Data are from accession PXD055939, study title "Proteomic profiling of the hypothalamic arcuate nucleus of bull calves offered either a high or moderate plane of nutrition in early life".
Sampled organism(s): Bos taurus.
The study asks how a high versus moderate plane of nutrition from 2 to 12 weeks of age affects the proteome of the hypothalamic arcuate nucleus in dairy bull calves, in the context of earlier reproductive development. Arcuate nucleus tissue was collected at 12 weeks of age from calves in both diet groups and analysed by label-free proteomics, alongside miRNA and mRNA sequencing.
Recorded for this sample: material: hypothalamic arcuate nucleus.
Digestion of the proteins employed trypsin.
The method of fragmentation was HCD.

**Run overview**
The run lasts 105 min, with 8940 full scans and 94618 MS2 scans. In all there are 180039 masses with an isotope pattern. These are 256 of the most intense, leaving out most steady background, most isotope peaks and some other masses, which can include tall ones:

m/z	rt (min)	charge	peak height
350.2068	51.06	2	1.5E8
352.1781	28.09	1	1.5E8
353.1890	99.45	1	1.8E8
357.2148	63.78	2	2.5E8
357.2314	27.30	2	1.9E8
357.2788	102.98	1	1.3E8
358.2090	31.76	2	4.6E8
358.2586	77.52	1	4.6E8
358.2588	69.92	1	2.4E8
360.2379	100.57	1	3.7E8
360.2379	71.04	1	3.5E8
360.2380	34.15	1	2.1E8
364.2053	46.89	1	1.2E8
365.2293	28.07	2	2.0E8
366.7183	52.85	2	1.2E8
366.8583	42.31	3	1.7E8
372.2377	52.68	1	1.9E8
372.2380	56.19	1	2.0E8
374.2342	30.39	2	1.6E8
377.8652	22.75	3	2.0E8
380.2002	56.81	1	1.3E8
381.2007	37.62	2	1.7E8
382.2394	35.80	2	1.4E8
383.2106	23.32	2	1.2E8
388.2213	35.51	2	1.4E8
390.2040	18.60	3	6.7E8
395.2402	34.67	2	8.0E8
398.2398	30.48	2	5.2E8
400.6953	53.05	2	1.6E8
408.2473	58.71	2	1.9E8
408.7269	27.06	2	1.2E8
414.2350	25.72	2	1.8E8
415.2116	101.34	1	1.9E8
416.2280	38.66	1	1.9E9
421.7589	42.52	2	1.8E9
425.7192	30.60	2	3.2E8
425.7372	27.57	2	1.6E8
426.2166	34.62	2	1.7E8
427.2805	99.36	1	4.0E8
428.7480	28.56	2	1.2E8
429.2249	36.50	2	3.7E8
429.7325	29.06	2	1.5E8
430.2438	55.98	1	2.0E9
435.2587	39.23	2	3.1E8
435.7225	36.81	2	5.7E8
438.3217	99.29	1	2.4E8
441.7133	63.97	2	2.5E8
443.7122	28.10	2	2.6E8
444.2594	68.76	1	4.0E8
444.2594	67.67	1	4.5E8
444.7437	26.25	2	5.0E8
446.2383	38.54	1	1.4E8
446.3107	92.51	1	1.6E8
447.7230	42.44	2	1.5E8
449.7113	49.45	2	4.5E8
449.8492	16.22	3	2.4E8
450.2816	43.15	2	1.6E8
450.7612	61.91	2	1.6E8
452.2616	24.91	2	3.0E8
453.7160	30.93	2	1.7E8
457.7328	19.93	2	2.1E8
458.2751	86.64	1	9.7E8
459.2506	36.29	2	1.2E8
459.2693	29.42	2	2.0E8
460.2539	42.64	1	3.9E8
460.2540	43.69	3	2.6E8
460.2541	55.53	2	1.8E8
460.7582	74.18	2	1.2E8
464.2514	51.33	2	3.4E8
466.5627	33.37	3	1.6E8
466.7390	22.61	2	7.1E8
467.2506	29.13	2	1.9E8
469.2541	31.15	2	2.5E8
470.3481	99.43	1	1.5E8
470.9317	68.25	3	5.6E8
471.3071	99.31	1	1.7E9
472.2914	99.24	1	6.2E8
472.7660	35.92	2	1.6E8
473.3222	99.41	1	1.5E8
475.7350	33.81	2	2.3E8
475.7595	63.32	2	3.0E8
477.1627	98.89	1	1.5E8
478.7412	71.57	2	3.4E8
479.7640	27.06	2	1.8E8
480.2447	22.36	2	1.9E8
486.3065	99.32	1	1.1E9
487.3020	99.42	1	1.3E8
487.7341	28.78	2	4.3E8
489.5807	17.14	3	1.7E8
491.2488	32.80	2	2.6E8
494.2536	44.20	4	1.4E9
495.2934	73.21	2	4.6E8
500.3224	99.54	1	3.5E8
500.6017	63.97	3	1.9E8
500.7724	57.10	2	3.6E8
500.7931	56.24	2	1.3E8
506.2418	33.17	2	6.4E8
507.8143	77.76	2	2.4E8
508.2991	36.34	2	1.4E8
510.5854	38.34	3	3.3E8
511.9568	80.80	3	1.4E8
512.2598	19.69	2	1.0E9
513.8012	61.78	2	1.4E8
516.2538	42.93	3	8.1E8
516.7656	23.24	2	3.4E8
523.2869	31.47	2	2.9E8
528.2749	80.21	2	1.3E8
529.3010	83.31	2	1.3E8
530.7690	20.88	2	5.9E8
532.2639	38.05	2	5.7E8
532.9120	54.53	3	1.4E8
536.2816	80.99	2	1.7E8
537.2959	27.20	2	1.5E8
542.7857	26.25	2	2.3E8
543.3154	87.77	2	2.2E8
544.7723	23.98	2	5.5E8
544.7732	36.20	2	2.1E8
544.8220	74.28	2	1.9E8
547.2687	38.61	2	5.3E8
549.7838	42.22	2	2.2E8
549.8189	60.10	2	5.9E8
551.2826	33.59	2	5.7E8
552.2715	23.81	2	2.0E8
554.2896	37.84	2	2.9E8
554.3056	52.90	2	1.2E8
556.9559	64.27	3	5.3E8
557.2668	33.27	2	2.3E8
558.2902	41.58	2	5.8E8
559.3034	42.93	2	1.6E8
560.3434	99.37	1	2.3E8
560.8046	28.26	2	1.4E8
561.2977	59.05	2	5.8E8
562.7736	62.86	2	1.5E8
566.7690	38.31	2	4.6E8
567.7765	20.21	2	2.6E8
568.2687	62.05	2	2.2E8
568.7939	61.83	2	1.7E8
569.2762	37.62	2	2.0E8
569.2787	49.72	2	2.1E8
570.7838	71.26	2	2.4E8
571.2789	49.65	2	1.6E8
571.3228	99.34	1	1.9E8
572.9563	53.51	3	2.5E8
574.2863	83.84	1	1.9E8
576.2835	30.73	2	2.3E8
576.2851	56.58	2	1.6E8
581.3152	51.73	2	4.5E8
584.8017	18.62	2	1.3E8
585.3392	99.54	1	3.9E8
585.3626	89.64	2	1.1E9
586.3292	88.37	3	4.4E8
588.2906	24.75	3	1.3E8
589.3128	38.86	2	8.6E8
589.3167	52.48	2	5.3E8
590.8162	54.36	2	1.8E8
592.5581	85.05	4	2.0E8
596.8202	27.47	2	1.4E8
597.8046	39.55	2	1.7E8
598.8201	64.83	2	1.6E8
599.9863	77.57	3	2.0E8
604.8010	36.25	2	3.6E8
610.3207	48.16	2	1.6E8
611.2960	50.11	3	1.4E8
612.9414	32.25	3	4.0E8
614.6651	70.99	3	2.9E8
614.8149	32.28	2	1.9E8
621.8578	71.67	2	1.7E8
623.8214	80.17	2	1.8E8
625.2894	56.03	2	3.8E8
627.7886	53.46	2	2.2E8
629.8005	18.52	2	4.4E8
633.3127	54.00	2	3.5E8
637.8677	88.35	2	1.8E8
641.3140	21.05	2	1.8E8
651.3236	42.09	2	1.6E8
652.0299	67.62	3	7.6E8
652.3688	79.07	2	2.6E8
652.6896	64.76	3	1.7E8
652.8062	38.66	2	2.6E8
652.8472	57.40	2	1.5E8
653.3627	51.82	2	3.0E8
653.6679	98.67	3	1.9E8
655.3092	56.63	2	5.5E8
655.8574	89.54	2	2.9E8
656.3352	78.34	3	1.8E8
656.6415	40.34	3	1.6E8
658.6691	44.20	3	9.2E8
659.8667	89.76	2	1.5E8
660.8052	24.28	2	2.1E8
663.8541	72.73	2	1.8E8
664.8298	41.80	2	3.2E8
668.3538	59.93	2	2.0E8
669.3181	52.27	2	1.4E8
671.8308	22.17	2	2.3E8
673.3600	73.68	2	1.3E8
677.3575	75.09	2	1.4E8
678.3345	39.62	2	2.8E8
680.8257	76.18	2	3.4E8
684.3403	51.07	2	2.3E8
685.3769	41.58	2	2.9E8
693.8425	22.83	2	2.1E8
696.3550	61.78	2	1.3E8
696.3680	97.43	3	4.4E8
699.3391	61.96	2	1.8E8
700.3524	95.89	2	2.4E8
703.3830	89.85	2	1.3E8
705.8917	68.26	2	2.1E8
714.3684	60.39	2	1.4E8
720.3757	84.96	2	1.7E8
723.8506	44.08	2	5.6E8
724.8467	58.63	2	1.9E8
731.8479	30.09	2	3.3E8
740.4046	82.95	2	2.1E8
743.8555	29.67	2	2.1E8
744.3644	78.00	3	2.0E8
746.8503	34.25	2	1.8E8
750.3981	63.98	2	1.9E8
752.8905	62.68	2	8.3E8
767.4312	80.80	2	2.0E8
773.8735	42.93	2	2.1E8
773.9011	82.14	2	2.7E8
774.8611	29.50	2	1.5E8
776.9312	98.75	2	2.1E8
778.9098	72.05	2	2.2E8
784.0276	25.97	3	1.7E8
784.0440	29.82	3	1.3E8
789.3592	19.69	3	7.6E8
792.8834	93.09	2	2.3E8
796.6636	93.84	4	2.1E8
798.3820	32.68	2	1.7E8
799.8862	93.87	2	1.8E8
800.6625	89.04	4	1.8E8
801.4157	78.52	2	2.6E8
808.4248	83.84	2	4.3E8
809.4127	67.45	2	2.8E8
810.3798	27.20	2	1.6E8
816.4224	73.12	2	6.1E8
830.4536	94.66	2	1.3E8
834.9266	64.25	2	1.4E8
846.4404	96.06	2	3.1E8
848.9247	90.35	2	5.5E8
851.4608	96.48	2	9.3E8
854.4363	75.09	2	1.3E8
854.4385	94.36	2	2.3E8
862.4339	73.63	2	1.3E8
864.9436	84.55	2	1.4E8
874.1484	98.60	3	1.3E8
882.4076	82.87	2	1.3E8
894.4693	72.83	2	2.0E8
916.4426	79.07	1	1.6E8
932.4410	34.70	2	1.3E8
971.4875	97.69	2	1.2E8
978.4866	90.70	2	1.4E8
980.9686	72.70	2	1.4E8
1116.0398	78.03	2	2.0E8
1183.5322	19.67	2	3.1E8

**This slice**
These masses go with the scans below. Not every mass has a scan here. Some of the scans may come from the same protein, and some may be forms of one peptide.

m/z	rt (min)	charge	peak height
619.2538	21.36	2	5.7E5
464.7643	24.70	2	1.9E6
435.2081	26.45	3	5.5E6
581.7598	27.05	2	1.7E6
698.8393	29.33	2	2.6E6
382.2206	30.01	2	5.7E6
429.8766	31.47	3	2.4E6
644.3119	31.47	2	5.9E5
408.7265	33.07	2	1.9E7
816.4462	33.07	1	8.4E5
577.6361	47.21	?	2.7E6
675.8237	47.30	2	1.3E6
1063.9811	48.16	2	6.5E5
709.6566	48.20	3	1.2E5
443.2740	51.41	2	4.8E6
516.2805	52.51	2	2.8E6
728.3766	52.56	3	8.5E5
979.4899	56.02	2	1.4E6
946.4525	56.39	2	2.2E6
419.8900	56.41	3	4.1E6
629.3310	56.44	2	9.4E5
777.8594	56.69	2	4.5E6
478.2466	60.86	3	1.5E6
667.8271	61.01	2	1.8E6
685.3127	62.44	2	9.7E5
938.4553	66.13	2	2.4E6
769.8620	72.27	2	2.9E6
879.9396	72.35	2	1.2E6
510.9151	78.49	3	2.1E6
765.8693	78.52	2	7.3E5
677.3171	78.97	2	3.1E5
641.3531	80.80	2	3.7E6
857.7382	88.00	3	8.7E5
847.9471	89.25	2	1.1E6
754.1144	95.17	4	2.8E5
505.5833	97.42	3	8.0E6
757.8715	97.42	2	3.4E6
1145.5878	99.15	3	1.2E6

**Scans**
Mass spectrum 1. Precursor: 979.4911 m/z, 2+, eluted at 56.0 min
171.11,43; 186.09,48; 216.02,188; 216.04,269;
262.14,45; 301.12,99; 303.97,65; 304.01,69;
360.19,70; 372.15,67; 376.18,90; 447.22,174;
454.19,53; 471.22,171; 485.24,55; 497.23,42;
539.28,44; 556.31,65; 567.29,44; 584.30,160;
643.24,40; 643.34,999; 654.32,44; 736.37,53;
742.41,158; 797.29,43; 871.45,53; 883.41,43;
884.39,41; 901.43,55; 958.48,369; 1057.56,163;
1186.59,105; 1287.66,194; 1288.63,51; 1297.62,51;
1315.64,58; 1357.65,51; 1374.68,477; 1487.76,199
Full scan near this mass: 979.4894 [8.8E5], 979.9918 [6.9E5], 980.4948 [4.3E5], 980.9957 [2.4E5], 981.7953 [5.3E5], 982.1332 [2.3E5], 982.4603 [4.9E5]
Possible identities: {"VADGQISTEVSEVPVANDK": "secure, 99%"}
From: Transporter (SLC6A1, A0AAF6DMF8)
Identified fragments:
171.11  b2
186.09  internal GQ
262.14  y2
301.12  internal DGQ
372.15  internal ADGQ
376.18  y3
447.22  y4
454.19  b5-NH3
471.22  b5
497.23  internal PVAND
556.31  a6
567.29  b6-NH3
584.30  b6
643.34  y6
654.32  b7-NH3
742.41  y7
871.45  y8
883.41  b9-H2O
884.39  b9-NH3
901.43  b9
958.48  y9
1057.56  y10
1186.59  y11
1287.66  y12
1297.62  b13-H2O
1315.64  b13
1357.65  y13-NH3
1374.68  y13
1487.76  y14

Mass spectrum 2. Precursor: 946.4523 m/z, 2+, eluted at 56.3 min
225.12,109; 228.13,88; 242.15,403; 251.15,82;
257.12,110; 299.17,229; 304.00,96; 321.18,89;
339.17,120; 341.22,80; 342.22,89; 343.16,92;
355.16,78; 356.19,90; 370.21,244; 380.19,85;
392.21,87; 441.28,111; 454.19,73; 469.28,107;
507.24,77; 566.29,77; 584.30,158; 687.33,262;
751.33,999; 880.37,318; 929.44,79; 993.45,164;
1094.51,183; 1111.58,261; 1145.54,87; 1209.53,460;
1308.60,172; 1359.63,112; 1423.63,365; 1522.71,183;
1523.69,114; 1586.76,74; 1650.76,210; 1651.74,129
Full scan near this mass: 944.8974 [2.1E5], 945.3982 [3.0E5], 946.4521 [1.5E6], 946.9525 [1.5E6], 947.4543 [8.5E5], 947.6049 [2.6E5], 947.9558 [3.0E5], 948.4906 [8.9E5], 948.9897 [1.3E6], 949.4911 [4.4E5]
Possible identities: {"LQGAVDVDTLEPM[Oxidation]DASSK": "secure, 99%"}
From: BAI1 associated protein 3 (BAIAP3, A0AAA9TLY5)
Identified fragments:
225.12  b2-NH3
228.13  internal GAV
242.15  b2
257.12  internal QGA
299.17  b3
321.18  y3
342.22  a4
343.16  internal GAVD
356.19  internal QGAV
370.21  b4
392.21  y4
441.28  a5
469.28  b5
507.24  y5
566.29  b6-H2O
584.30  b6
687.33  y7-CH4SO
751.33  y7
880.37  y8
993.45  y9
1094.51  y10
1145.54  y11-CH4SO
1209.53  y11
1308.60  y12
1359.63  y13-CH4SO
1423.63  y13
1522.71  y14
1586.76  y16-CH4SO
1650.76  y16

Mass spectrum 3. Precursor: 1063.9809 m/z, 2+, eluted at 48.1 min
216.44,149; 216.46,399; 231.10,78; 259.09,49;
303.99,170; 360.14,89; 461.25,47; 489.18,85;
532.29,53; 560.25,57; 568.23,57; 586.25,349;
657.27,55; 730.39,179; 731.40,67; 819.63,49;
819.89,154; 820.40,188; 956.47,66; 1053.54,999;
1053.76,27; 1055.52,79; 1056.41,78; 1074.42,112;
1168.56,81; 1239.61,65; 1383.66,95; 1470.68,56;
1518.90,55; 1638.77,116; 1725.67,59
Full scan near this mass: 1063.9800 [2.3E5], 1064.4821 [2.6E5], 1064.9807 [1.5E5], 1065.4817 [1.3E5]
Possible identities: {"TEEEPASGSADPPEPTAGAWK": "secure, 99%"}
From: BAI1 associated protein 3 (BAIAP3, A0AAA9TLY5)
Identified fragments:
231.10  b2
259.09  internal EE
360.14  b3
461.25  y4
489.18  b4
532.29  y5
568.23  b5-H2O
586.25  b5
657.27  b6
730.39  y7
819.89  y17^2
956.47  y9
1053.54  y10
1056.41  b11-H2O
1074.42  b11
1168.56  y11
1239.61  y12
1383.66  y14
1470.68  y15
1638.77  y17

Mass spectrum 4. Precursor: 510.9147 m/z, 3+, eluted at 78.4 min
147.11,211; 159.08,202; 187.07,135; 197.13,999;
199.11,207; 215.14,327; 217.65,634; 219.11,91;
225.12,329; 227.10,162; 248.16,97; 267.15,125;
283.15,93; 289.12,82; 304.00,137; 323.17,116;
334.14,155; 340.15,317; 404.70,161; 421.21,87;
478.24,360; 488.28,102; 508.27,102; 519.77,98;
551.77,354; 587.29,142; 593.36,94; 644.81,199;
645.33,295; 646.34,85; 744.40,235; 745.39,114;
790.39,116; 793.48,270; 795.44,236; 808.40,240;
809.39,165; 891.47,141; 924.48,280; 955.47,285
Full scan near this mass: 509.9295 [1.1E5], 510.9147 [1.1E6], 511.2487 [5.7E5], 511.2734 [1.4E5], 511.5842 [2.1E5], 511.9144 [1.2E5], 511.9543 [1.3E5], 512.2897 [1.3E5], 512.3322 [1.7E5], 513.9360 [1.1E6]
Possible identities: {"ELDAFFYHM[Oxidation]LTK": "secure, 99%"}
From: Secretagogin (SCGN, A5PJN0)
Identified fragments:
147.11  y1
159.08  internal DA-CO
187.07  internal DA
215.14  a2
219.11  internal AF
225.12  b2-H2O
248.16  y2
323.17  y5^2
334.14  internal DAF
340.15  b3-H2O
404.70  y6^2
478.24  y7^2
519.77  y8-CH4SO^2
551.77  y8^2
587.29  y9^2
644.81  y10^2
645.33  y5
744.40  y6-CH4SO
790.39  y6-H2O
808.40  y6
891.47  y7-CH4SO
955.47  y7

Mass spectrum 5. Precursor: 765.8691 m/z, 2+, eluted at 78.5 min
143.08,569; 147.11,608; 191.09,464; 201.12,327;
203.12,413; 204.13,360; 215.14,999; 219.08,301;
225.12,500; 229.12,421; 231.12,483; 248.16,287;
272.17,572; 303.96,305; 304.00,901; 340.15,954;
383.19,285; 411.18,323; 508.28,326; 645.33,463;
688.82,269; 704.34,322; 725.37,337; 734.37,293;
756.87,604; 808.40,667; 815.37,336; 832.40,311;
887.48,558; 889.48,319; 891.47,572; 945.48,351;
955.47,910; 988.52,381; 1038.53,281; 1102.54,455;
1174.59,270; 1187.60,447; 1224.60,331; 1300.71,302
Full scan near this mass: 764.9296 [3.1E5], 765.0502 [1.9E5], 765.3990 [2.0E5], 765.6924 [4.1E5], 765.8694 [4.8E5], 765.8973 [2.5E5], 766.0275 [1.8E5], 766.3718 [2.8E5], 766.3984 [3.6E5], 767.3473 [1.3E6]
The same neutral mass as scan 4, at another charge and at about the same time. Recurring here: that scan's y1, y2, y5, y6 and y7.
Possible identities: {"ELDAFFYHM[Oxidation]LTK": "secure, 99%"}
From: Secretagogin (SCGN, A5PJN0)
Identified fragments:
147.11  y1
215.14  a2
225.12  b2-H2O
248.16  y2
340.15  b3-H2O
411.18  b4-H2O
508.28  y4
645.33  y5
756.87  prec-H2O^2
808.40  y6
891.47  y7-CH4SO
955.47  y7
1102.54  y8

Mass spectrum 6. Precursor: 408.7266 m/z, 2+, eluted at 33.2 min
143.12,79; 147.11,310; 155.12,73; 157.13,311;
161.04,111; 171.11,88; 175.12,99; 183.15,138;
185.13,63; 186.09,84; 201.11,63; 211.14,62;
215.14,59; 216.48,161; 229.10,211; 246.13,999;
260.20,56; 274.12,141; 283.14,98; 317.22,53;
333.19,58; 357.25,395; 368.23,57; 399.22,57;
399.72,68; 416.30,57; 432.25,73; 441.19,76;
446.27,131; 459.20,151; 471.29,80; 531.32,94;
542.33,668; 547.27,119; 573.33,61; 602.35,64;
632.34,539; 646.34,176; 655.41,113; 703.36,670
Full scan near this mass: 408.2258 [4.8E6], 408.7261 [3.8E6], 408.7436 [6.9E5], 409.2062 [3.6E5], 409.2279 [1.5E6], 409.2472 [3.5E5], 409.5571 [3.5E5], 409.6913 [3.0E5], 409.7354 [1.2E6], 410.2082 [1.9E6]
Possible identities: {"LGVDDAVK": "secure, 99%"}
From: Secretagogin (SCGN, A5PJN0)
Identified fragments:
143.12  a2
147.11  y1
171.11  b2
317.22  y3
399.72  prec-H2O^2
432.25  y4
547.27  y5
646.34  y6
703.36  y7

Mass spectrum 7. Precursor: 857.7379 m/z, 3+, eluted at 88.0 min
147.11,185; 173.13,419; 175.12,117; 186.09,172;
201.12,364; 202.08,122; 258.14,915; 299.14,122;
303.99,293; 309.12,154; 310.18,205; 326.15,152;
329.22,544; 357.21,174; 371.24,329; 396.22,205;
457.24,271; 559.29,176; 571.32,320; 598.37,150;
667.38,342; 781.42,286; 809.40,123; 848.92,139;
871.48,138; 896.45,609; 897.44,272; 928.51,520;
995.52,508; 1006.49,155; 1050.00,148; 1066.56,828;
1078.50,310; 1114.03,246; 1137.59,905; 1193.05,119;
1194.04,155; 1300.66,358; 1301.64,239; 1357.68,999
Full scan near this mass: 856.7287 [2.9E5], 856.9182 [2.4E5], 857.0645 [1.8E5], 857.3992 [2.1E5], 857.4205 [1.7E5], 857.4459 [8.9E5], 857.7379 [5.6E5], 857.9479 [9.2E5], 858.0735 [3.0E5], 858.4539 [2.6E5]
Possible identities: {"ANGTAGPTEDHTDDFLGC[Carbamidomethyl]LNIPVR as its M+1 isotope": "probable, 90%"}
From: BAI1 associated protein 3 (BAIAP3, A0AAA9TLY5)
Identified fragments:
175.12  y1
186.09  b2
326.15  b4-H2O
371.24  y3
598.37  y5
871.48  y7
928.51  y8
1050.00  y18^2
1078.50  y19^2
1114.03  y20^2
1193.05  y22^2

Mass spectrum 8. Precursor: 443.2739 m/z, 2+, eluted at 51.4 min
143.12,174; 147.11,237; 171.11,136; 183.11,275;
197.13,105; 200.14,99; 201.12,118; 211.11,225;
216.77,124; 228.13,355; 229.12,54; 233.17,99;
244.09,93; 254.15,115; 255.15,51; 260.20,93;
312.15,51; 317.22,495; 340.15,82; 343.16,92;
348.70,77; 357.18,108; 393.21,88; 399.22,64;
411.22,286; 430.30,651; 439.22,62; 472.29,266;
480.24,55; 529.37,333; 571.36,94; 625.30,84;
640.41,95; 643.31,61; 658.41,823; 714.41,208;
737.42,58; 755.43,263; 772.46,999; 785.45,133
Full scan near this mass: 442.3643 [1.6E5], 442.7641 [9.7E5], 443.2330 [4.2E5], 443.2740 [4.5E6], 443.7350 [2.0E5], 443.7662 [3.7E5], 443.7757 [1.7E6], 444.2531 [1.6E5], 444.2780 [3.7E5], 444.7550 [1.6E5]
Possible identities: {"LNEVIGLK": "secure, 99%"}
From: BAI1 associated protein 3 (BAIAP3, A0AAA9TLY5)
Identified fragments:
143.12  internal IG-CO
147.11  y1
171.11  internal IG
200.14  a2
201.12  internal EV-CO
211.11  b2-NH3
228.13  b2
229.12  internal EV
244.09  internal NE
260.20  y2
317.22  y3
340.15  b3-NH3
343.16  internal NEV
357.18  b3
399.22  internal EVIG
430.30  y4
439.22  b4-NH3
529.37  y5
640.41  y6-H2O
658.41  y6
755.43  y7-NH3
772.46  y7

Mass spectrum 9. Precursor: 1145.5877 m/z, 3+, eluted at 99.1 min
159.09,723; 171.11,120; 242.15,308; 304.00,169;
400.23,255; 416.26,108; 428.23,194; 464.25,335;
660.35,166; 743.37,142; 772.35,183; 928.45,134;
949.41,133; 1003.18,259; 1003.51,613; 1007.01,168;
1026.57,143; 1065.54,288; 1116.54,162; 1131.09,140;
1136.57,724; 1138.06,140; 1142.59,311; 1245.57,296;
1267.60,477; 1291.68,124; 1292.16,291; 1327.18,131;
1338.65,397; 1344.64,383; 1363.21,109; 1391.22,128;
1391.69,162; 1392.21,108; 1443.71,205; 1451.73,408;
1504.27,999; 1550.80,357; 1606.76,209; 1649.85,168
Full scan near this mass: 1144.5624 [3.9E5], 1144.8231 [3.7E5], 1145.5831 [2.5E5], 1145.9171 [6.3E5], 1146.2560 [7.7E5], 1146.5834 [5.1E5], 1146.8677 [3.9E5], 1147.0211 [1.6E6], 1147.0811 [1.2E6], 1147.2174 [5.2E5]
Possible identities: {"GLAWPEGAAGLEGTLPRPLLSC[Carbamidomethyl]TQALDEDLQR": "uncertain, 60%"}
From: BAI1 associated protein 3 (BAIAP3, A0AAA9TLY5), if the peptide is right
Identified fragments:
159.09  imm. W
171.11  b2
242.15  b3
400.23  a4
416.26  y3
428.23  b4
1291.68  y23^2
1327.18  y24^2
1391.22  y26^2
1504.27  y28^2

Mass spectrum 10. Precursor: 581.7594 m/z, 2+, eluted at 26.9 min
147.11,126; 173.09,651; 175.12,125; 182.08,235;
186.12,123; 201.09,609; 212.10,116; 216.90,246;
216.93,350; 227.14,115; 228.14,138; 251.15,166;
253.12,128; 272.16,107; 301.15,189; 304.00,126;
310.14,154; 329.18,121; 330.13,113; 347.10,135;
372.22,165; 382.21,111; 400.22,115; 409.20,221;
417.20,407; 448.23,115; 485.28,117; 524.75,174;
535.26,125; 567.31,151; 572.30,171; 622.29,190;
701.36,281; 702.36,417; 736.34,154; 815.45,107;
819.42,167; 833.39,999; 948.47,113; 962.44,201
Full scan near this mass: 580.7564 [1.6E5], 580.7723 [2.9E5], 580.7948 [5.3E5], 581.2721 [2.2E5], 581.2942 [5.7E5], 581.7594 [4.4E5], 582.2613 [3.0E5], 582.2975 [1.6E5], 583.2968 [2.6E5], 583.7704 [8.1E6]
Possible identities: {"AEEPNSSSWR": "secure, 99%"}
From: BAI1 associated protein 3 (BAIAP3, A0AAA9TLY5)
Identified fragments:
173.09  a2
175.12  y1
201.09  b2
212.10  internal PN
330.13  b3
417.20  y7^2
448.23  y3
535.26  y4
622.29  y5
736.34  y6
833.39  y7
962.44  y8

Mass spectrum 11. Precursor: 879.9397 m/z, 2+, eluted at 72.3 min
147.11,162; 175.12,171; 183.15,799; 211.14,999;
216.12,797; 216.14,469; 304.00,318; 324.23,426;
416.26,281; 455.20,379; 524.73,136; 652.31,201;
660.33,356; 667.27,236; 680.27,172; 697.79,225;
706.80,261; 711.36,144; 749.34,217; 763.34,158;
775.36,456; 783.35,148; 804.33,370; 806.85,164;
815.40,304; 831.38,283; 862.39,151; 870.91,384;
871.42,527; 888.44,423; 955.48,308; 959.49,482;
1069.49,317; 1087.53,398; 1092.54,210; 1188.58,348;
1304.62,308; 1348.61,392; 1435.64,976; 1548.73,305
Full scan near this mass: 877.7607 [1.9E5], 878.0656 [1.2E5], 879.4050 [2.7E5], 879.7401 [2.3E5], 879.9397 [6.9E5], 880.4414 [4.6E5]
Possible identities: {"PLLSC[Carbamidomethyl]TQALDEDLQR": "secure, 99%"}
From: BAI1 associated protein 3 (BAIAP3, A0AAA9TLY5)
Identified fragments:
175.12  y1
183.15  a2
211.14  b2
324.23  b3
416.26  y3
660.33  y5
871.42  b8
888.44  y7
959.49  y8
1087.53  y9
1188.58  y10
1348.61  y11
1435.64  y12
1548.73  y13

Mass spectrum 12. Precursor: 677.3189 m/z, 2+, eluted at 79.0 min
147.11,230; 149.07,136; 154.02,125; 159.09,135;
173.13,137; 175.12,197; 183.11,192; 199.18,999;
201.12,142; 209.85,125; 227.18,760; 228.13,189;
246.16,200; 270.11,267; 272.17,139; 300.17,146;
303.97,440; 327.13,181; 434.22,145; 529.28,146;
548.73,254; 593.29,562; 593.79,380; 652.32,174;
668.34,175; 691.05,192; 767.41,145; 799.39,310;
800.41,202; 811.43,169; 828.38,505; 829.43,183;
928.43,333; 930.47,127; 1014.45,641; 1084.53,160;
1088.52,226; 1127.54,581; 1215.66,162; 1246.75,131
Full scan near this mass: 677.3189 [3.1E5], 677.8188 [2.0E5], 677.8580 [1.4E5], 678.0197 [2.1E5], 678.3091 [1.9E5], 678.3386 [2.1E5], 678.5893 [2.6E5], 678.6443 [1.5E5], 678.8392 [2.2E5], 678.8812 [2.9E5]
Possible identities: {"PGDGVEFFAQMR": "secure, 99%"}
From: BAI1 associated protein 3 (BAIAP3, A0AAA9TLY5)
Identified fragments:
175.12  y1
270.11  b3
327.13  b4
434.22  y3
652.32  y5
799.39  y6
928.43  y7
1084.53  y9

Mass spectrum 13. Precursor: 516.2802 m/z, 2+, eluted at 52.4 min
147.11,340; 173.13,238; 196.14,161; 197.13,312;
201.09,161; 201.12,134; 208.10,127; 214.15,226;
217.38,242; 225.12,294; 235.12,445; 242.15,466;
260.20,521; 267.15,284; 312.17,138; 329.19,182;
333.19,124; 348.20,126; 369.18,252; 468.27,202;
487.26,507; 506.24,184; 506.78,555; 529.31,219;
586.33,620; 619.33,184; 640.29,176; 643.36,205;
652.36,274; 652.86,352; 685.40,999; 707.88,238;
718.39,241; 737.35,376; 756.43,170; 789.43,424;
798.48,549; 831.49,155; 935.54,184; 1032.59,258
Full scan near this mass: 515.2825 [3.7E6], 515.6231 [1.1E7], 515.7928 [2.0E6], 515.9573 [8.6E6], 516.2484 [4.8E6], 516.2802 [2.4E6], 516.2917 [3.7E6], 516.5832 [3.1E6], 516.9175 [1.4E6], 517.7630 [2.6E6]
Possible identities: {"SSTLNPVWK": "probable, 90%"}
From: BAI1 associated protein 3 (BAIAP3, A0AAA9TLY5)
Identified fragments:
147.11  y1
333.19  y2
529.31  y4
643.36  y5
756.43  y6

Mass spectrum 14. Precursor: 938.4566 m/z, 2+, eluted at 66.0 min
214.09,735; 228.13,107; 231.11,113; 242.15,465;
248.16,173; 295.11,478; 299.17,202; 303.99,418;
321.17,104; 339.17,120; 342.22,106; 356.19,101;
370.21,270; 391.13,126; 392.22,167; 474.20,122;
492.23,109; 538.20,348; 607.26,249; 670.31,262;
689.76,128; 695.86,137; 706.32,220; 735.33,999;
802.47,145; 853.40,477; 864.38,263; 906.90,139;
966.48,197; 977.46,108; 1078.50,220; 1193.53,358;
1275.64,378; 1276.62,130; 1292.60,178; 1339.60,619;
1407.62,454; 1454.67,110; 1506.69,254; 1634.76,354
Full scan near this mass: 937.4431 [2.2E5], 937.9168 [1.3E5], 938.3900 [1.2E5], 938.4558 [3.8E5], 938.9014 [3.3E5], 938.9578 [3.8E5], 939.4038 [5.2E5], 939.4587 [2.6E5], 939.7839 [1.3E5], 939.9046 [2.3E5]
Compared with scan 2, the neutral mass is about 15.99 Da lighter. The peaks in common include scan 2's b2, b3, b4, y3 and y4. Moved by the same mass: scan 2's y7 to 735.33, y8 to 864.38, y9 to 977.46, y10 to 1078.50, y11 to 1193.53.
Possible identities: {"LQGAVDVDTLEPMDASSK": "secure, 99%"}
From: BAI1 associated protein 3 (BAIAP3, A0AAA9TLY5)
Identified fragments:
228.13  internal GAV
242.15  b2
299.17  b3
321.17  y3
342.22  a4
356.19  internal QGAV
370.21  b4
392.22  y4
735.33  y7
864.38  y8
977.46  y9
1078.50  y10
1193.53  y11
1292.60  y12
1407.62  y13
1506.69  y14
1634.76  y16
Another precursor seems to contribute: FM[Oxidation]QDPM[Oxidation]EIFVDDETK, 2+, precursor 938.90. Ions: y2 248.16, b2 295.11, y4 492.23, b4 538.20, y5 607.26, y6 706.32, y8 966.48, y11 1339.60

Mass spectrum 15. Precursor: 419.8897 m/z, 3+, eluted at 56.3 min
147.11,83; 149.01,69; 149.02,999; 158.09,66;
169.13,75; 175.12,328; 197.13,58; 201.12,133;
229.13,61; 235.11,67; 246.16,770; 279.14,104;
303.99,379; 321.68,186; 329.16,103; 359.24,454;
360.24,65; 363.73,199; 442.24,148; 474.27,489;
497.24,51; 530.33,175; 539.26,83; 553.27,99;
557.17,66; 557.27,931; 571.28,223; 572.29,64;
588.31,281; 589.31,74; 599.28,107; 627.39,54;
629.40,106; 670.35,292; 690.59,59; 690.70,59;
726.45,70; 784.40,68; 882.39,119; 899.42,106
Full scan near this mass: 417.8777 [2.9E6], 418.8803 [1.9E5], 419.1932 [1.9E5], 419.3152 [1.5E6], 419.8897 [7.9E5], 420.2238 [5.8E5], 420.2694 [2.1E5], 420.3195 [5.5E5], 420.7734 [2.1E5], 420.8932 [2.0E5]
Possible identities: {"DGRLDLNDLAR": "secure, 99%"}
From: Secretagogin (SCGN, A5PJN0)
Identified fragments:
158.09  y1-NH3
175.12  y1
229.13  y2-NH3
246.16  y2
279.14  b5^2
329.16  b3
359.24  y3
442.24  b4
474.27  y4
539.26  b5-H2O
557.27  b5
571.28  y5-NH3
588.31  y5
670.35  b6
784.40  b7
882.39  b8-NH3
899.42  b8

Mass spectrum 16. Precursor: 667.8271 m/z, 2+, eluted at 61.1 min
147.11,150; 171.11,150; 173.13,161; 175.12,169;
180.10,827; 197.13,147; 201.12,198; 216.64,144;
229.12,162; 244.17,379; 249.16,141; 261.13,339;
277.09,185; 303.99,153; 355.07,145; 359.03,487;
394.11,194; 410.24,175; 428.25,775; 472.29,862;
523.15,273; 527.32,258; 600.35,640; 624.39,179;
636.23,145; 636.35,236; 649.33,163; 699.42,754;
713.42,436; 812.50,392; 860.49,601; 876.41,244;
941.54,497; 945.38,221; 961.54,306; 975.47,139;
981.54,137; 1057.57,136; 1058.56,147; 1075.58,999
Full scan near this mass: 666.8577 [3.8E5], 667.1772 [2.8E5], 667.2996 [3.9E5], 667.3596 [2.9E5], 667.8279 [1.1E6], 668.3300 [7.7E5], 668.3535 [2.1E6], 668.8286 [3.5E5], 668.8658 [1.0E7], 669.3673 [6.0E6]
Possible identities: {"DMM[Oxidation]ELVQPSIR": "probable, 90%", "DM[Oxidation]MELVQPSIR": "outside chance, 10%"}
From: Secretagogin (SCGN, A5PJN0)
Identified fragments (first sequence):
175.12  y1
394.11  b3
472.29  y4
523.15  b4
600.35  y5
636.23  b5
699.42  y6
812.50  y7
941.54  y8
Another precursor seems to contribute: IM[Oxidation]NTFSVVPSPK, 2+, precursor 668.35. Ions: y1 147.11, y2 244.17, b2 261.13, y4 428.25, y5 527.32, y7 713.42, y8 860.49, y9 961.54, y10 1075.58

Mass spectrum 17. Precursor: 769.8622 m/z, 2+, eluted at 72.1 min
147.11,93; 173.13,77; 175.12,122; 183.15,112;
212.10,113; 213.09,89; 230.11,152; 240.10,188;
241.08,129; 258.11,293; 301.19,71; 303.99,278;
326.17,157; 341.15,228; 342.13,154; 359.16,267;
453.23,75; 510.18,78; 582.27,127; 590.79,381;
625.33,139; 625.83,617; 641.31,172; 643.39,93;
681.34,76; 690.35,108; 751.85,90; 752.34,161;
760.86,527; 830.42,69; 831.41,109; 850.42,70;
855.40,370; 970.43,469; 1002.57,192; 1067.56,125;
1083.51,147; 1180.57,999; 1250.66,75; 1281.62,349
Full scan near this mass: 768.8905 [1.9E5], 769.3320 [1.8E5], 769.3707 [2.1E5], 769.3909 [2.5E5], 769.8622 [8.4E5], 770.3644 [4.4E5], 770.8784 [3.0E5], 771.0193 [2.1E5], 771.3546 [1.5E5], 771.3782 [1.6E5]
Possible identities: {"QETPLDSSVEFMR": "secure, 99%"}
From: Secretagogin (SCGN, A5PJN0)
Identified fragments:
175.12  y1
230.11  a2
240.10  b2-H2O
241.08  b2-NH3
258.11  b2
326.17  internal PLD
341.15  b3-H2O
342.13  b3-NH3
359.16  b3
453.23  y3
582.27  y4
590.79  y10^2
641.31  y11^2
681.34  y5
760.86  prec-H2O^2
855.40  y7
970.43  y8
1083.51  y9
1180.57  y10
1281.62  y11

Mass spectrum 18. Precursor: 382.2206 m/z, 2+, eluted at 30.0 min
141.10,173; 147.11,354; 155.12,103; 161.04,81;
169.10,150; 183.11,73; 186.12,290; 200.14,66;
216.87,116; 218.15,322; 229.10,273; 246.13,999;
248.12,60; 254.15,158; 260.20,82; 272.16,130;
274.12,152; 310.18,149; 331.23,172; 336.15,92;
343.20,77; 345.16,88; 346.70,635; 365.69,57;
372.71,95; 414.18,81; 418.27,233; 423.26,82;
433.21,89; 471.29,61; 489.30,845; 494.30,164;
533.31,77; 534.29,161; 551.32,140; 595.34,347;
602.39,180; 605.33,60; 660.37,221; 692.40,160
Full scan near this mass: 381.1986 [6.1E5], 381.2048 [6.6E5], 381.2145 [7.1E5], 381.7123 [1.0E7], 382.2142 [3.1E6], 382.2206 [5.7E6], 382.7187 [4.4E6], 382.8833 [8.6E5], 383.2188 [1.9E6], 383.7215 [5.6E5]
Possible identities: {"APTYALK": "secure, 99%"}
From: BAI1 associated protein 3 (BAIAP3, A0AAA9TLY5)
Identified fragments:
141.10  a2
147.11  y1
169.10  b2
260.20  y2
331.23  y3
336.15  internal TYA
346.70  y6^2
433.21  b4
494.30  y4
595.34  y5
692.40  y6

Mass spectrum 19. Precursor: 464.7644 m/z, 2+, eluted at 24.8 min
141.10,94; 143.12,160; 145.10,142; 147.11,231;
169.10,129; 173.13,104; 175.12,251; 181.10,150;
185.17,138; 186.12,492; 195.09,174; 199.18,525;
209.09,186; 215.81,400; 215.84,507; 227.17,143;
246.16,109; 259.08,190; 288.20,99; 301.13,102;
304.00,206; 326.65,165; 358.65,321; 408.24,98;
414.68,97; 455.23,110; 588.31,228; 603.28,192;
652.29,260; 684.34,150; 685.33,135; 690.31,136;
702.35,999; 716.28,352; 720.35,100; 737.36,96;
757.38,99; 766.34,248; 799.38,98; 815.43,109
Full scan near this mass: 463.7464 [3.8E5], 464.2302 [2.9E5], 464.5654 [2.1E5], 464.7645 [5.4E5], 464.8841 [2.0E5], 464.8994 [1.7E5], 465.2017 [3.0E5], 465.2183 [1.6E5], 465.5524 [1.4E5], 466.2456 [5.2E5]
Possible identities: {"LLNTQSPR": "secure, 98%"}
From: BAI1 associated protein 3 (BAIAP3, A0AAA9TLY5)
Identified fragments:
175.12  y1
199.18  a2
227.17  b2
588.31  y5
684.34  y6-H2O
685.33  y6-NH3
702.35  y6
815.43  y7

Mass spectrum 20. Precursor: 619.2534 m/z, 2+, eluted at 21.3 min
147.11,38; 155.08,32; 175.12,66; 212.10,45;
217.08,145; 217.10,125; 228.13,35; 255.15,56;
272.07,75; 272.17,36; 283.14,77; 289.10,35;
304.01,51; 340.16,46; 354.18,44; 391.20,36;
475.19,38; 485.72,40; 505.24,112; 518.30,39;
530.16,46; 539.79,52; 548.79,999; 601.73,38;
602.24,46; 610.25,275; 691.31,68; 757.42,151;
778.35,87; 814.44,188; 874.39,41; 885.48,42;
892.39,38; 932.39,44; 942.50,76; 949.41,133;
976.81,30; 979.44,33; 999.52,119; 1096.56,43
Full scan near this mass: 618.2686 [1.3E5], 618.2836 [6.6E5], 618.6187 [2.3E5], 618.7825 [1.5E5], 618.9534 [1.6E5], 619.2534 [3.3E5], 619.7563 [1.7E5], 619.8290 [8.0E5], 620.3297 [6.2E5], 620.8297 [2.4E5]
Possible identities: {"QC[Carbamidomethyl]GNSWNTDR": "secure, 99%"}
From: Transporter (SLC6A1, A0AAF6DMF8)
Identified fragments:
175.12  y1
272.07  b2-NH3
289.10  b2
391.20  y3
505.24  y4
530.16  b5-NH3
610.25  prec-H2O^2
691.31  y5
778.35  y6
874.39  y7-H2O
892.39  y7
932.39  y8-NH3
949.41  y8

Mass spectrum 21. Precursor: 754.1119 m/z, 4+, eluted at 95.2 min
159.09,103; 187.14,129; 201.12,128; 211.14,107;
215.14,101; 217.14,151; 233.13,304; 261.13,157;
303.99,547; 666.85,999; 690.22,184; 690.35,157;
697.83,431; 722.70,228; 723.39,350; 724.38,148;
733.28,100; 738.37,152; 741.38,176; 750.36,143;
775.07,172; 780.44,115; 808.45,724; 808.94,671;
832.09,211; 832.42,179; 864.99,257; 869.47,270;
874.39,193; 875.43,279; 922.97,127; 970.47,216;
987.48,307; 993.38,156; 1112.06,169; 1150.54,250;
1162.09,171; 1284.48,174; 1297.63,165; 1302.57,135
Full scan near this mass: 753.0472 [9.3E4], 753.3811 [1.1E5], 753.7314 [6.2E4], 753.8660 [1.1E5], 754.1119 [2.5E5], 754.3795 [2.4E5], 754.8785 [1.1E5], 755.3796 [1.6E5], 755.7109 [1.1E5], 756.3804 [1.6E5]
Possible identities: {"DPNGFSDPYC[Carbamidomethyl]MLGILPASGAVREPSPHK as its M+1 isotope": "outside chance, 30%", "DPN[Deamidated]GFSDPYC[Carbamidomethyl]MLGILPASGAVREPSPHK": "outside chance, 25%"}
From: BAI1 associated protein 3 (BAIAP3, A0AAA9TLY5), if the peptide is right
Identified fragments (first sequence):
666.85  y13^2
723.39  y14^2
733.28  b7
808.45  y16^2
864.99  y17^2
993.38  b9

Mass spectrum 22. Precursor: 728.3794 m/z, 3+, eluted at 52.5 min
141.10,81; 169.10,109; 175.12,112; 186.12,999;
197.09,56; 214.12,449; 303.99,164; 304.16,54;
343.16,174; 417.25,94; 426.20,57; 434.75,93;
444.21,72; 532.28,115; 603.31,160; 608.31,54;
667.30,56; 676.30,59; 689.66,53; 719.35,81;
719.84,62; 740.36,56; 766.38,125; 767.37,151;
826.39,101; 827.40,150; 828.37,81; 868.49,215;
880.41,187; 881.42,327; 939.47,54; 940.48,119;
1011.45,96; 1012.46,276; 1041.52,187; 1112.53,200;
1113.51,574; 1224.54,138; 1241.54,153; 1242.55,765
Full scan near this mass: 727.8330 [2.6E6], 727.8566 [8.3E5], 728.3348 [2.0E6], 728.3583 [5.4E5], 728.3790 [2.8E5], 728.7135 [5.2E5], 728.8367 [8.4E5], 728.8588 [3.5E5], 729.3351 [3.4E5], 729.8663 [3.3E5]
Possible identities: {"VADGQISTEVSEVPVANDKPK": "uncertain, 60%"}
From: Transporter (SLC6A1, A0AAF6DMF8), if the peptide is right
Identified fragments:
343.16  b4
434.75  y8^2
868.49  y8
940.48  y18-H2O^2
Another precursor seems to contribute: NVETMNYADIER, 2+, precursor 727.83. Ions: y1 175.12, b2 214.12, y2 304.16, y3 417.25, b4 444.21, y4 532.28, y5 603.31, y6 766.38, y7 880.41, y10 1241.54

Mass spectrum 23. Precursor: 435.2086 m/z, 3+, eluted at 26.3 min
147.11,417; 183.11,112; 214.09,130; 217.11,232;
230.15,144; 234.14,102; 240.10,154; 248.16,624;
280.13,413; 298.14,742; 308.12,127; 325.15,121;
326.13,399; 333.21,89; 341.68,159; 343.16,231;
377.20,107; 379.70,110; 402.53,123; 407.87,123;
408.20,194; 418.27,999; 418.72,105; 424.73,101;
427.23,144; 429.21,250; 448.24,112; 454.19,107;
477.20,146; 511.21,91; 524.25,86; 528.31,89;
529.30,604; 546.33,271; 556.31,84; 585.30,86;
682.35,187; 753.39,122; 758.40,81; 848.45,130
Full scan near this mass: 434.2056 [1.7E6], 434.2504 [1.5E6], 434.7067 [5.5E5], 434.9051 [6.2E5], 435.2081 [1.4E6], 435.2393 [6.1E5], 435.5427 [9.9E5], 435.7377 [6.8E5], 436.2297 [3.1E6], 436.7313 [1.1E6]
Possible identities: {"QQFM[Oxidation]APHDVSK": "secure, 99%"}
From: Secretagogin (SCGN, A5PJN0)
Identified fragments:
147.11  y1
234.14  y2
240.10  b2-NH3
333.21  y3
341.68  y6^2
377.20  y7^2
429.21  prec-H2O^3
448.24  y4
477.20  b8-H2O^2
524.25  y9^2
585.30  y5
682.35  y6
753.39  y7

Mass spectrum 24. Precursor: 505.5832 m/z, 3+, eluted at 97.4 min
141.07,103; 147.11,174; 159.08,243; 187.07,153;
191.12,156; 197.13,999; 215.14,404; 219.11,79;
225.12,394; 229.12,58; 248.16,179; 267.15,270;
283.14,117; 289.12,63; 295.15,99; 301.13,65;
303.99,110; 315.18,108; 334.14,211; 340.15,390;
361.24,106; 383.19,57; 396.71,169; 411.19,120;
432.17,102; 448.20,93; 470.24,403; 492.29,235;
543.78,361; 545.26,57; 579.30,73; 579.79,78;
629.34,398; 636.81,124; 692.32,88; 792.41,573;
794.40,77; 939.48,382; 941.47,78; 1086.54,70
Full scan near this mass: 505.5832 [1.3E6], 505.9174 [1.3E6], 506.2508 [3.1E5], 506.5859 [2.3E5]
Against scan 4, this peptide measures about 15.99 Da lighter. Shared peaks include scan 4's y1 and y2. Moved by the same mass, divided by the ion's charge: that scan's y5 to 629.34, y5^2 to 315.18, y6 to 792.41, y6^2 to 396.71, y7 to 939.48.
Possible identities: {"ELDAFFYHMLTK": "secure, 99%"}
From: Secretagogin (SCGN, A5PJN0)
Identified fragments:
147.11  y1
159.08  internal DA-CO
187.07  internal DA
191.12  internal AF-CO
215.14  a2
219.11  internal AF
225.12  b2-H2O
229.12  internal LD
248.16  y2
267.15  internal FF-CO
295.15  internal FF
301.13  internal YH
315.18  y5^2
334.14  internal DAF
340.15  b3-H2O
361.24  y3
396.71  y6^2
411.19  b4-H2O
432.17  internal YHM
448.20  internal FYH
470.24  y7^2
492.29  y4
543.78  y8^2
545.26  internal YHML
579.30  y9^2
579.79  y9^2+i
629.34  y5
636.81  y10^2
792.41  y6
939.48  y7
1086.54  y8

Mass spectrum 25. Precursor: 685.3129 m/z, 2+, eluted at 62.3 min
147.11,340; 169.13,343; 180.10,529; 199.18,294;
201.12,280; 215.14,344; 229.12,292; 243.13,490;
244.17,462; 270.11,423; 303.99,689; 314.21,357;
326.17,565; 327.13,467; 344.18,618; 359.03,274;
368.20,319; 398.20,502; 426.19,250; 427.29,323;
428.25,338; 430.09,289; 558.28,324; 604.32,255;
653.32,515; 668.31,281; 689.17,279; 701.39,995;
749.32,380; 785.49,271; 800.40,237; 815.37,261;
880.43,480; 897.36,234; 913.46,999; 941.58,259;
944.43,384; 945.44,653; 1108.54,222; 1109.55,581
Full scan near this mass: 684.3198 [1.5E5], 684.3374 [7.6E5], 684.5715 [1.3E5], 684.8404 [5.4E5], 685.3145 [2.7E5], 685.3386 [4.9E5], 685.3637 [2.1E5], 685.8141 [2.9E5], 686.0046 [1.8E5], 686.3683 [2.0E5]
Relative to scan 12, the neutral mass is about 15.99 Da heavier. The peaks in common include that scan's b3 and b4. Moved by the same mass: that scan's y5 to 668.31, y7 to 944.43.
Possible identities: {"PGDGVEFFAQM[Oxidation]R": "uncertain, 60%"}
From: BAI1 associated protein 3 (BAIAP3, A0AAA9TLY5), if the peptide is right
Identified fragments:
270.11  b3
327.13  b4
398.20  a5
426.19  b5
604.32  y5-CH4SO
668.31  y5
880.43  y7-CH4SO
944.43  y7

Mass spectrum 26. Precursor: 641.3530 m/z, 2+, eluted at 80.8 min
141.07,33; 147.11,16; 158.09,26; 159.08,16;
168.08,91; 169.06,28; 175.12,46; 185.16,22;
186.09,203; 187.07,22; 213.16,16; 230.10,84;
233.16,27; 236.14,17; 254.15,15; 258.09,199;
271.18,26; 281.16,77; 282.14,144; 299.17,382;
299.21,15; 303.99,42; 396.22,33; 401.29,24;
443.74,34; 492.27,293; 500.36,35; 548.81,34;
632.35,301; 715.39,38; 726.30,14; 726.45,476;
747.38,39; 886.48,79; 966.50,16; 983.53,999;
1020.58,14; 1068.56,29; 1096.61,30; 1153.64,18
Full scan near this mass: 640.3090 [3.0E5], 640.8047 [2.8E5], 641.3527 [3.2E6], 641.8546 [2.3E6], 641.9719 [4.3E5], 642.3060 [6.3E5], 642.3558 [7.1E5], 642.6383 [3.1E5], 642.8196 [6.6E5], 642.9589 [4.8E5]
Possible identities: {"QGLPC[Carbamidomethyl]PEVLLR": "secure, 99%"}
From: BAI1 associated protein 3 (BAIAP3, A0AAA9TLY5)
Identified fragments:
158.09  a2
168.08  b2-H2O
169.06  b2-NH3
175.12  y1
185.16  internal VL-CO
186.09  b2
213.16  internal VL
230.10  internal PC[Carbamidomethyl]-CO
258.09  internal PC[Carbamidomethyl]
271.18  a3
281.16  b3-H2O
282.14  b3-NH3
299.17  b3
396.22  b4
401.29  y3
443.74  y7^2
492.27  y8^2
500.36  y4
548.81  y9^2
632.35  prec-H2O^2
726.45  y6
886.48  y7
966.50  y8-NH3
983.53  y8
1096.61  y9
1153.64  y10

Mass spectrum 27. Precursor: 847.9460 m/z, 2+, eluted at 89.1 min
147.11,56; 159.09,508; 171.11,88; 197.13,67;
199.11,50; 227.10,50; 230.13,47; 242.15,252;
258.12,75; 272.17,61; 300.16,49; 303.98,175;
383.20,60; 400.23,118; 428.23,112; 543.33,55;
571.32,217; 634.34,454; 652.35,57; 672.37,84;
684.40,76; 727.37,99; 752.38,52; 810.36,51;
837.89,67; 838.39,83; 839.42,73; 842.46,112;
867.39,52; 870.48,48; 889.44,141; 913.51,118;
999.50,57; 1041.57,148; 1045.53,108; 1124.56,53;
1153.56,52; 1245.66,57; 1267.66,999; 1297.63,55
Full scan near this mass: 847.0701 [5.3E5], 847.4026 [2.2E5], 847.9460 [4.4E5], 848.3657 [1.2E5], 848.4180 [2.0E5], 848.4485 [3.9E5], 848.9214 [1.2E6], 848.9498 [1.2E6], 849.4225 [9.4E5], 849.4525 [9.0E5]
Possible identities: {"GLAWPEGAAGLEGTLPR": "secure, 99%"}
From: BAI1 associated protein 3 (BAIAP3, A0AAA9TLY5)
Identified fragments:
159.09  imm. W
171.11  b2
199.11  internal PE-CO
227.10  internal PE
230.13  internal AW-CO
242.15  b3
258.12  internal AW
272.17  y2
300.16  internal GLE
400.23  a4
428.23  b4
543.33  y5
634.34  y13^2
672.37  y6
727.37  y14^2
913.51  y9
1041.57  y11
1267.66  y13

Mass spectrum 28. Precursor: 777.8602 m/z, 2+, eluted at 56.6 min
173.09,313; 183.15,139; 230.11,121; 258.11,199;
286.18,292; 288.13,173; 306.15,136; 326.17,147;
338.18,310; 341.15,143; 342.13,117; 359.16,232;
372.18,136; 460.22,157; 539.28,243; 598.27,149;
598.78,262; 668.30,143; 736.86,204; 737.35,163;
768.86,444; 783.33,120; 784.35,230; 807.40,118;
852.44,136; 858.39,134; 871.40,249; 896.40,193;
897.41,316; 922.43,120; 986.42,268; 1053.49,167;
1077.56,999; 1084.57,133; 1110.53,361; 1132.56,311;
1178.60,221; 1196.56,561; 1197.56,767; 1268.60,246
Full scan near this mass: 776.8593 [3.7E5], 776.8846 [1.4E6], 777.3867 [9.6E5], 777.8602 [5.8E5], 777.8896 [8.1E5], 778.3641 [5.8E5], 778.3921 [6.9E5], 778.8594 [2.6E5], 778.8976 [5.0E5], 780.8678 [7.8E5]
Compared with scan 17, the neutral mass is about 16.00 Da heavier. Recurring here: that scan's b2 and b3. Moved by the same mass, divided by the ion's charge: scan 17's y4 to 598.27, y7 to 871.40, y8 to 986.42, y10 to 1196.56, y10^2 to 598.78.
Possible identities: {"QETPLDSSVEFM[Oxidation]R": "secure, 99%"}
From: Secretagogin (SCGN, A5PJN0)
Identified fragments:
230.11  a2
258.11  b2
326.17  internal PLD
341.15  b3-H2O
342.13  b3-NH3
359.16  b3
598.27  y4
598.78  y10^2
768.86  prec-H2O^2
807.40  y7-CH4SO
858.39  b8
871.40  y7
922.43  y8-CH4SO
986.42  y8
1132.56  y10-CH4SO
1196.56  y10
1197.56  y10+i

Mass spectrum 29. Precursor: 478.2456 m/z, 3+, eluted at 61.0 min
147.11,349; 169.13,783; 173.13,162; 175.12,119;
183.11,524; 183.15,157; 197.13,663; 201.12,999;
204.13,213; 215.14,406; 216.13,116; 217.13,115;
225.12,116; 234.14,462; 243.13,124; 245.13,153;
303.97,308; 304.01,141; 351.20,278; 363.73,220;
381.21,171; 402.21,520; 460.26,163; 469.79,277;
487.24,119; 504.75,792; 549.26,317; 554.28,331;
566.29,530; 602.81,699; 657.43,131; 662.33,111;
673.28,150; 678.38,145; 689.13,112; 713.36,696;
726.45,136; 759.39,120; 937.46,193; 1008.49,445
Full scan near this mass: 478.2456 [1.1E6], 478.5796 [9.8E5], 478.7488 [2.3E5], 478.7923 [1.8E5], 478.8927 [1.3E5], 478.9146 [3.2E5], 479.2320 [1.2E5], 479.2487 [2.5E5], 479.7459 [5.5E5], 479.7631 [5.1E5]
Possible identities: {"EVPVAGEDRWFK": "probable, 90%"}
From: BAI1 associated protein 3 (BAIAP3, A0AAA9TLY5)
Identified fragments:
147.11  y1
201.12  a2
402.21  y10^3
504.75  y8^2
554.28  y9^2
602.81  y10^2
937.46  y7
1008.49  y8

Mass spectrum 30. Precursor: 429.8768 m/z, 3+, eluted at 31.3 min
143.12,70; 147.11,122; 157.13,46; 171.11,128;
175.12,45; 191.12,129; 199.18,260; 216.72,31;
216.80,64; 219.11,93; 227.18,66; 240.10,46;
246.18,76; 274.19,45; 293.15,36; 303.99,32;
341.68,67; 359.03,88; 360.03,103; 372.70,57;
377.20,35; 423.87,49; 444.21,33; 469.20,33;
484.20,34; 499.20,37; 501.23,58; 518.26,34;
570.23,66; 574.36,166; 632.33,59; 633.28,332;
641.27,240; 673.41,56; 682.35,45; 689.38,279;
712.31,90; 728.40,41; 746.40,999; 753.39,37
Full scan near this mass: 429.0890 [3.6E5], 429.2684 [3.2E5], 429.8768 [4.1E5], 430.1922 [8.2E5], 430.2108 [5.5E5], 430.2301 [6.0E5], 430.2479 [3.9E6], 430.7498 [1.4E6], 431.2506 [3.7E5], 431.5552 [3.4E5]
Compared with scan 23, this peptide measures about 16.00 Da lighter. Recurring here: scan 23's y1, y6, y6^2, y7 and y7^2.
Possible identities: {"QQFMAPHDVSK": "probable, 90%"}
From: Secretagogin (SCGN, A5PJN0)
Identified fragments:
147.11  y1
240.10  b2-NH3
293.15  y5^2
341.68  y6^2
377.20  y7^2
423.87  prec-H2O^3
469.20  b8-H2O^2
682.35  y6
753.39  y7

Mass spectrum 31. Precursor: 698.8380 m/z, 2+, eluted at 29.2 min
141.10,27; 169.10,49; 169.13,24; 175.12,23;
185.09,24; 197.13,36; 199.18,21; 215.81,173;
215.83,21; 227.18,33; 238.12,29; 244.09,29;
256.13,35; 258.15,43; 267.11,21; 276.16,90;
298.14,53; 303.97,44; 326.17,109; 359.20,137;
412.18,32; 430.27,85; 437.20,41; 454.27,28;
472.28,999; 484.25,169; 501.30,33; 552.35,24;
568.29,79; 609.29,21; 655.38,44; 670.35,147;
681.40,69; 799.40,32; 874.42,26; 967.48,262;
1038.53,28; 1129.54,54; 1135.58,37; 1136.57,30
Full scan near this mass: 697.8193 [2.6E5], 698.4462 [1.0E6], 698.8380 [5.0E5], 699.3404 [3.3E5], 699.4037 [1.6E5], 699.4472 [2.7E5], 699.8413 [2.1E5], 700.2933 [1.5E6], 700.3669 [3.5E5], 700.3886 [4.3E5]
Possible identities: {"SSSPAPAEPVDPSR": "secure, 99%"}
From: BAI1 associated protein 3 (BAIAP3, A0AAA9TLY5)
Identified fragments:
175.12  y1
238.12  internal SPA-H2O
244.09  b3-H2O
256.13  internal SPA
298.14  internal PAE
326.17  internal EPV
359.20  y3
412.18  b5-H2O
484.25  y9^2
568.29  y11^2
609.29  internal PAEPVD
670.35  y6
799.40  y7
967.48  y9
1038.53  y10
1135.58  y11

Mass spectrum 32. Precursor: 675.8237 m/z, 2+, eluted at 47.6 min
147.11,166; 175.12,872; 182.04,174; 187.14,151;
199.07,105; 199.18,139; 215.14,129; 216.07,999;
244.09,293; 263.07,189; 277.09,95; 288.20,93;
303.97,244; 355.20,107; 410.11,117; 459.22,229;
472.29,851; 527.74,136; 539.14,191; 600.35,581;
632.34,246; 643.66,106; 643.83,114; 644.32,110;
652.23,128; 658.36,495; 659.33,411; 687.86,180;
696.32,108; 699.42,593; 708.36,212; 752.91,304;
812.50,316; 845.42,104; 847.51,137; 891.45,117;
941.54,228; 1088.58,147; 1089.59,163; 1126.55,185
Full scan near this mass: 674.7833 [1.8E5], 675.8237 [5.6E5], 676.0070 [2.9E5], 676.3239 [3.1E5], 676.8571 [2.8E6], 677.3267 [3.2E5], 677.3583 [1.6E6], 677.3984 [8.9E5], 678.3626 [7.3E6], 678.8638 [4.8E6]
Compared with scan 16, this peptide measures about 15.99 Da heavier. Shared peaks include scan 16's y1, y4, y5, y6, y7 and y8. Shifted by that mass: that scan's b3 to 410.11, b4 to 539.14, b5 to 652.23.
Possible identities: {"DM[Oxidation]M[Oxidation]ELVQPSIR": "secure, 99%"}
From: Secretagogin (SCGN, A5PJN0)
Identified fragments:
175.12  y1
199.07  b2-CH4SO
263.07  b2
277.09  internal M[Oxidation]E
288.20  y2
410.11  b3
472.29  y4
539.14  b4
600.35  y5
643.83  prec-CH4SO^2
652.23  b5
699.42  y6
812.50  y7
941.54  y8
1088.58  y9
1089.59  y9+i

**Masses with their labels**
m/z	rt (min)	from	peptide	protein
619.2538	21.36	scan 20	QC[Carbamidomethyl]GNSWNTDR	SLC6A1
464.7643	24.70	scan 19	LLNTQSPR	BAIAP3
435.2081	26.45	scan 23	QQFM[Oxidation]APHDVSK	SCGN
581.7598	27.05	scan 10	AEEPNSSSWR	BAIAP3
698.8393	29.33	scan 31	SSSPAPAEPVDPSR	BAIAP3
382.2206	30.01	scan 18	APTYALK	BAIAP3
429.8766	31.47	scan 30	QQFMAPHDVSK	SCGN
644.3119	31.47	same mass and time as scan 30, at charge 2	QQFMAPHDVSK	SCGN
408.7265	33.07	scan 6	LGVDDAVK	SCGN
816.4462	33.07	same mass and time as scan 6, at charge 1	LGVDDAVK	SCGN
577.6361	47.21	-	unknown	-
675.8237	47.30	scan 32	DM[Oxidation]M[Oxidation]ELVQPSIR	SCGN
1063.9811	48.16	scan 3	TEEEPASGSADPPEPTAGAWK	BAIAP3
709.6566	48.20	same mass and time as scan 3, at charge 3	TEEEPASGSADPPEPTAGAWK	BAIAP3
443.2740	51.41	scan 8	LNEVIGLK	BAIAP3
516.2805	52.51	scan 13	SSTLNPVWK	BAIAP3
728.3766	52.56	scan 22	VADGQISTEVSEVPVANDKPK (uncertain)	SLC6A1, if the peptide is right
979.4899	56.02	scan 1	VADGQISTEVSEVPVANDK	SLC6A1
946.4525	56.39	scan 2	LQGAVDVDTLEPM[Oxidation]DASSK	BAIAP3
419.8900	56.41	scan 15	DGRLDLNDLAR	SCGN
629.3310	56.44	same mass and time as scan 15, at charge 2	DGRLDLNDLAR	SCGN
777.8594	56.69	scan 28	QETPLDSSVEFM[Oxidation]R	SCGN
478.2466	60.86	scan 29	EVPVAGEDRWFK	BAIAP3
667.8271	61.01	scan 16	DMM[Oxidation]ELVQPSIR (site uncertain)	SCGN
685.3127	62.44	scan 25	PGDGVEFFAQM[Oxidation]R (uncertain)	BAIAP3, if the peptide is right
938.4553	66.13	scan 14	LQGAVDVDTLEPMDASSK	BAIAP3
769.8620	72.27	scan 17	QETPLDSSVEFMR	SCGN
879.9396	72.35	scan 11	PLLSC[Carbamidomethyl]TQALDEDLQR	BAIAP3
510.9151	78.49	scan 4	ELDAFFYHM[Oxidation]LTK	SCGN
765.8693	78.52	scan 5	ELDAFFYHM[Oxidation]LTK	SCGN
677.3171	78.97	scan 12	PGDGVEFFAQMR	BAIAP3
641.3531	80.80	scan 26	QGLPC[Carbamidomethyl]PEVLLR	BAIAP3
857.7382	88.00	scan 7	ANGTAGPTEDHTDDFLGC[Carbamidomethyl]LNIPVR as its M+1 isotope	BAIAP3
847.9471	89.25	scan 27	GLAWPEGAAGLEGTLPR	BAIAP3
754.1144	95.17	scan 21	DPNGFSDPYC[Carbamidomethyl]MLGILPASGAVREPSPHK as its M+1 isotope (only a guess)	BAIAP3, if the peptide is right
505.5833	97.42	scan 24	ELDAFFYHMLTK	SCGN
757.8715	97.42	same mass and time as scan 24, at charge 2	ELDAFFYHMLTK	SCGN
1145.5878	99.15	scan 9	GLAWPEGAAGLEGTLPRPLLSC[Carbamidomethyl]TQALDEDLQR (uncertain)	BAIAP3, if the peptide is right

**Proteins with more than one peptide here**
- Scans 1 and 20: 2 peptides of Transporter (SLC6A1, A0AAF6DMF8). These scans cover residues 8-26 and 163-172 of its 606 residues. Scan 22 may belong here too.
- Scans 2, 3, 7, 8, 10, 11, 12, 13, 14, 18, 19, 26, 27, 29 and 31: 14 peptides of BAI1 associated protein 3 (BAIAP3, A0AAA9TLY5). These scans cover residues 25-57, 67-91, 157-163, 231-239, 274-281, 296-331, 385-394, 544-551, 680-697 and 788-819 of its 1152 residues. Scans 9, 21 and 25 may belong here too.
- Scans 4, 5, 6, 15, 16, 17, 23, 24, 28, 30 and 32: 6 peptides of Secretagogin (SCGN, A5PJN0). These scans cover residues 36-55, 64-74, 100-112, 166-176 and 228-238 of its 276 residues.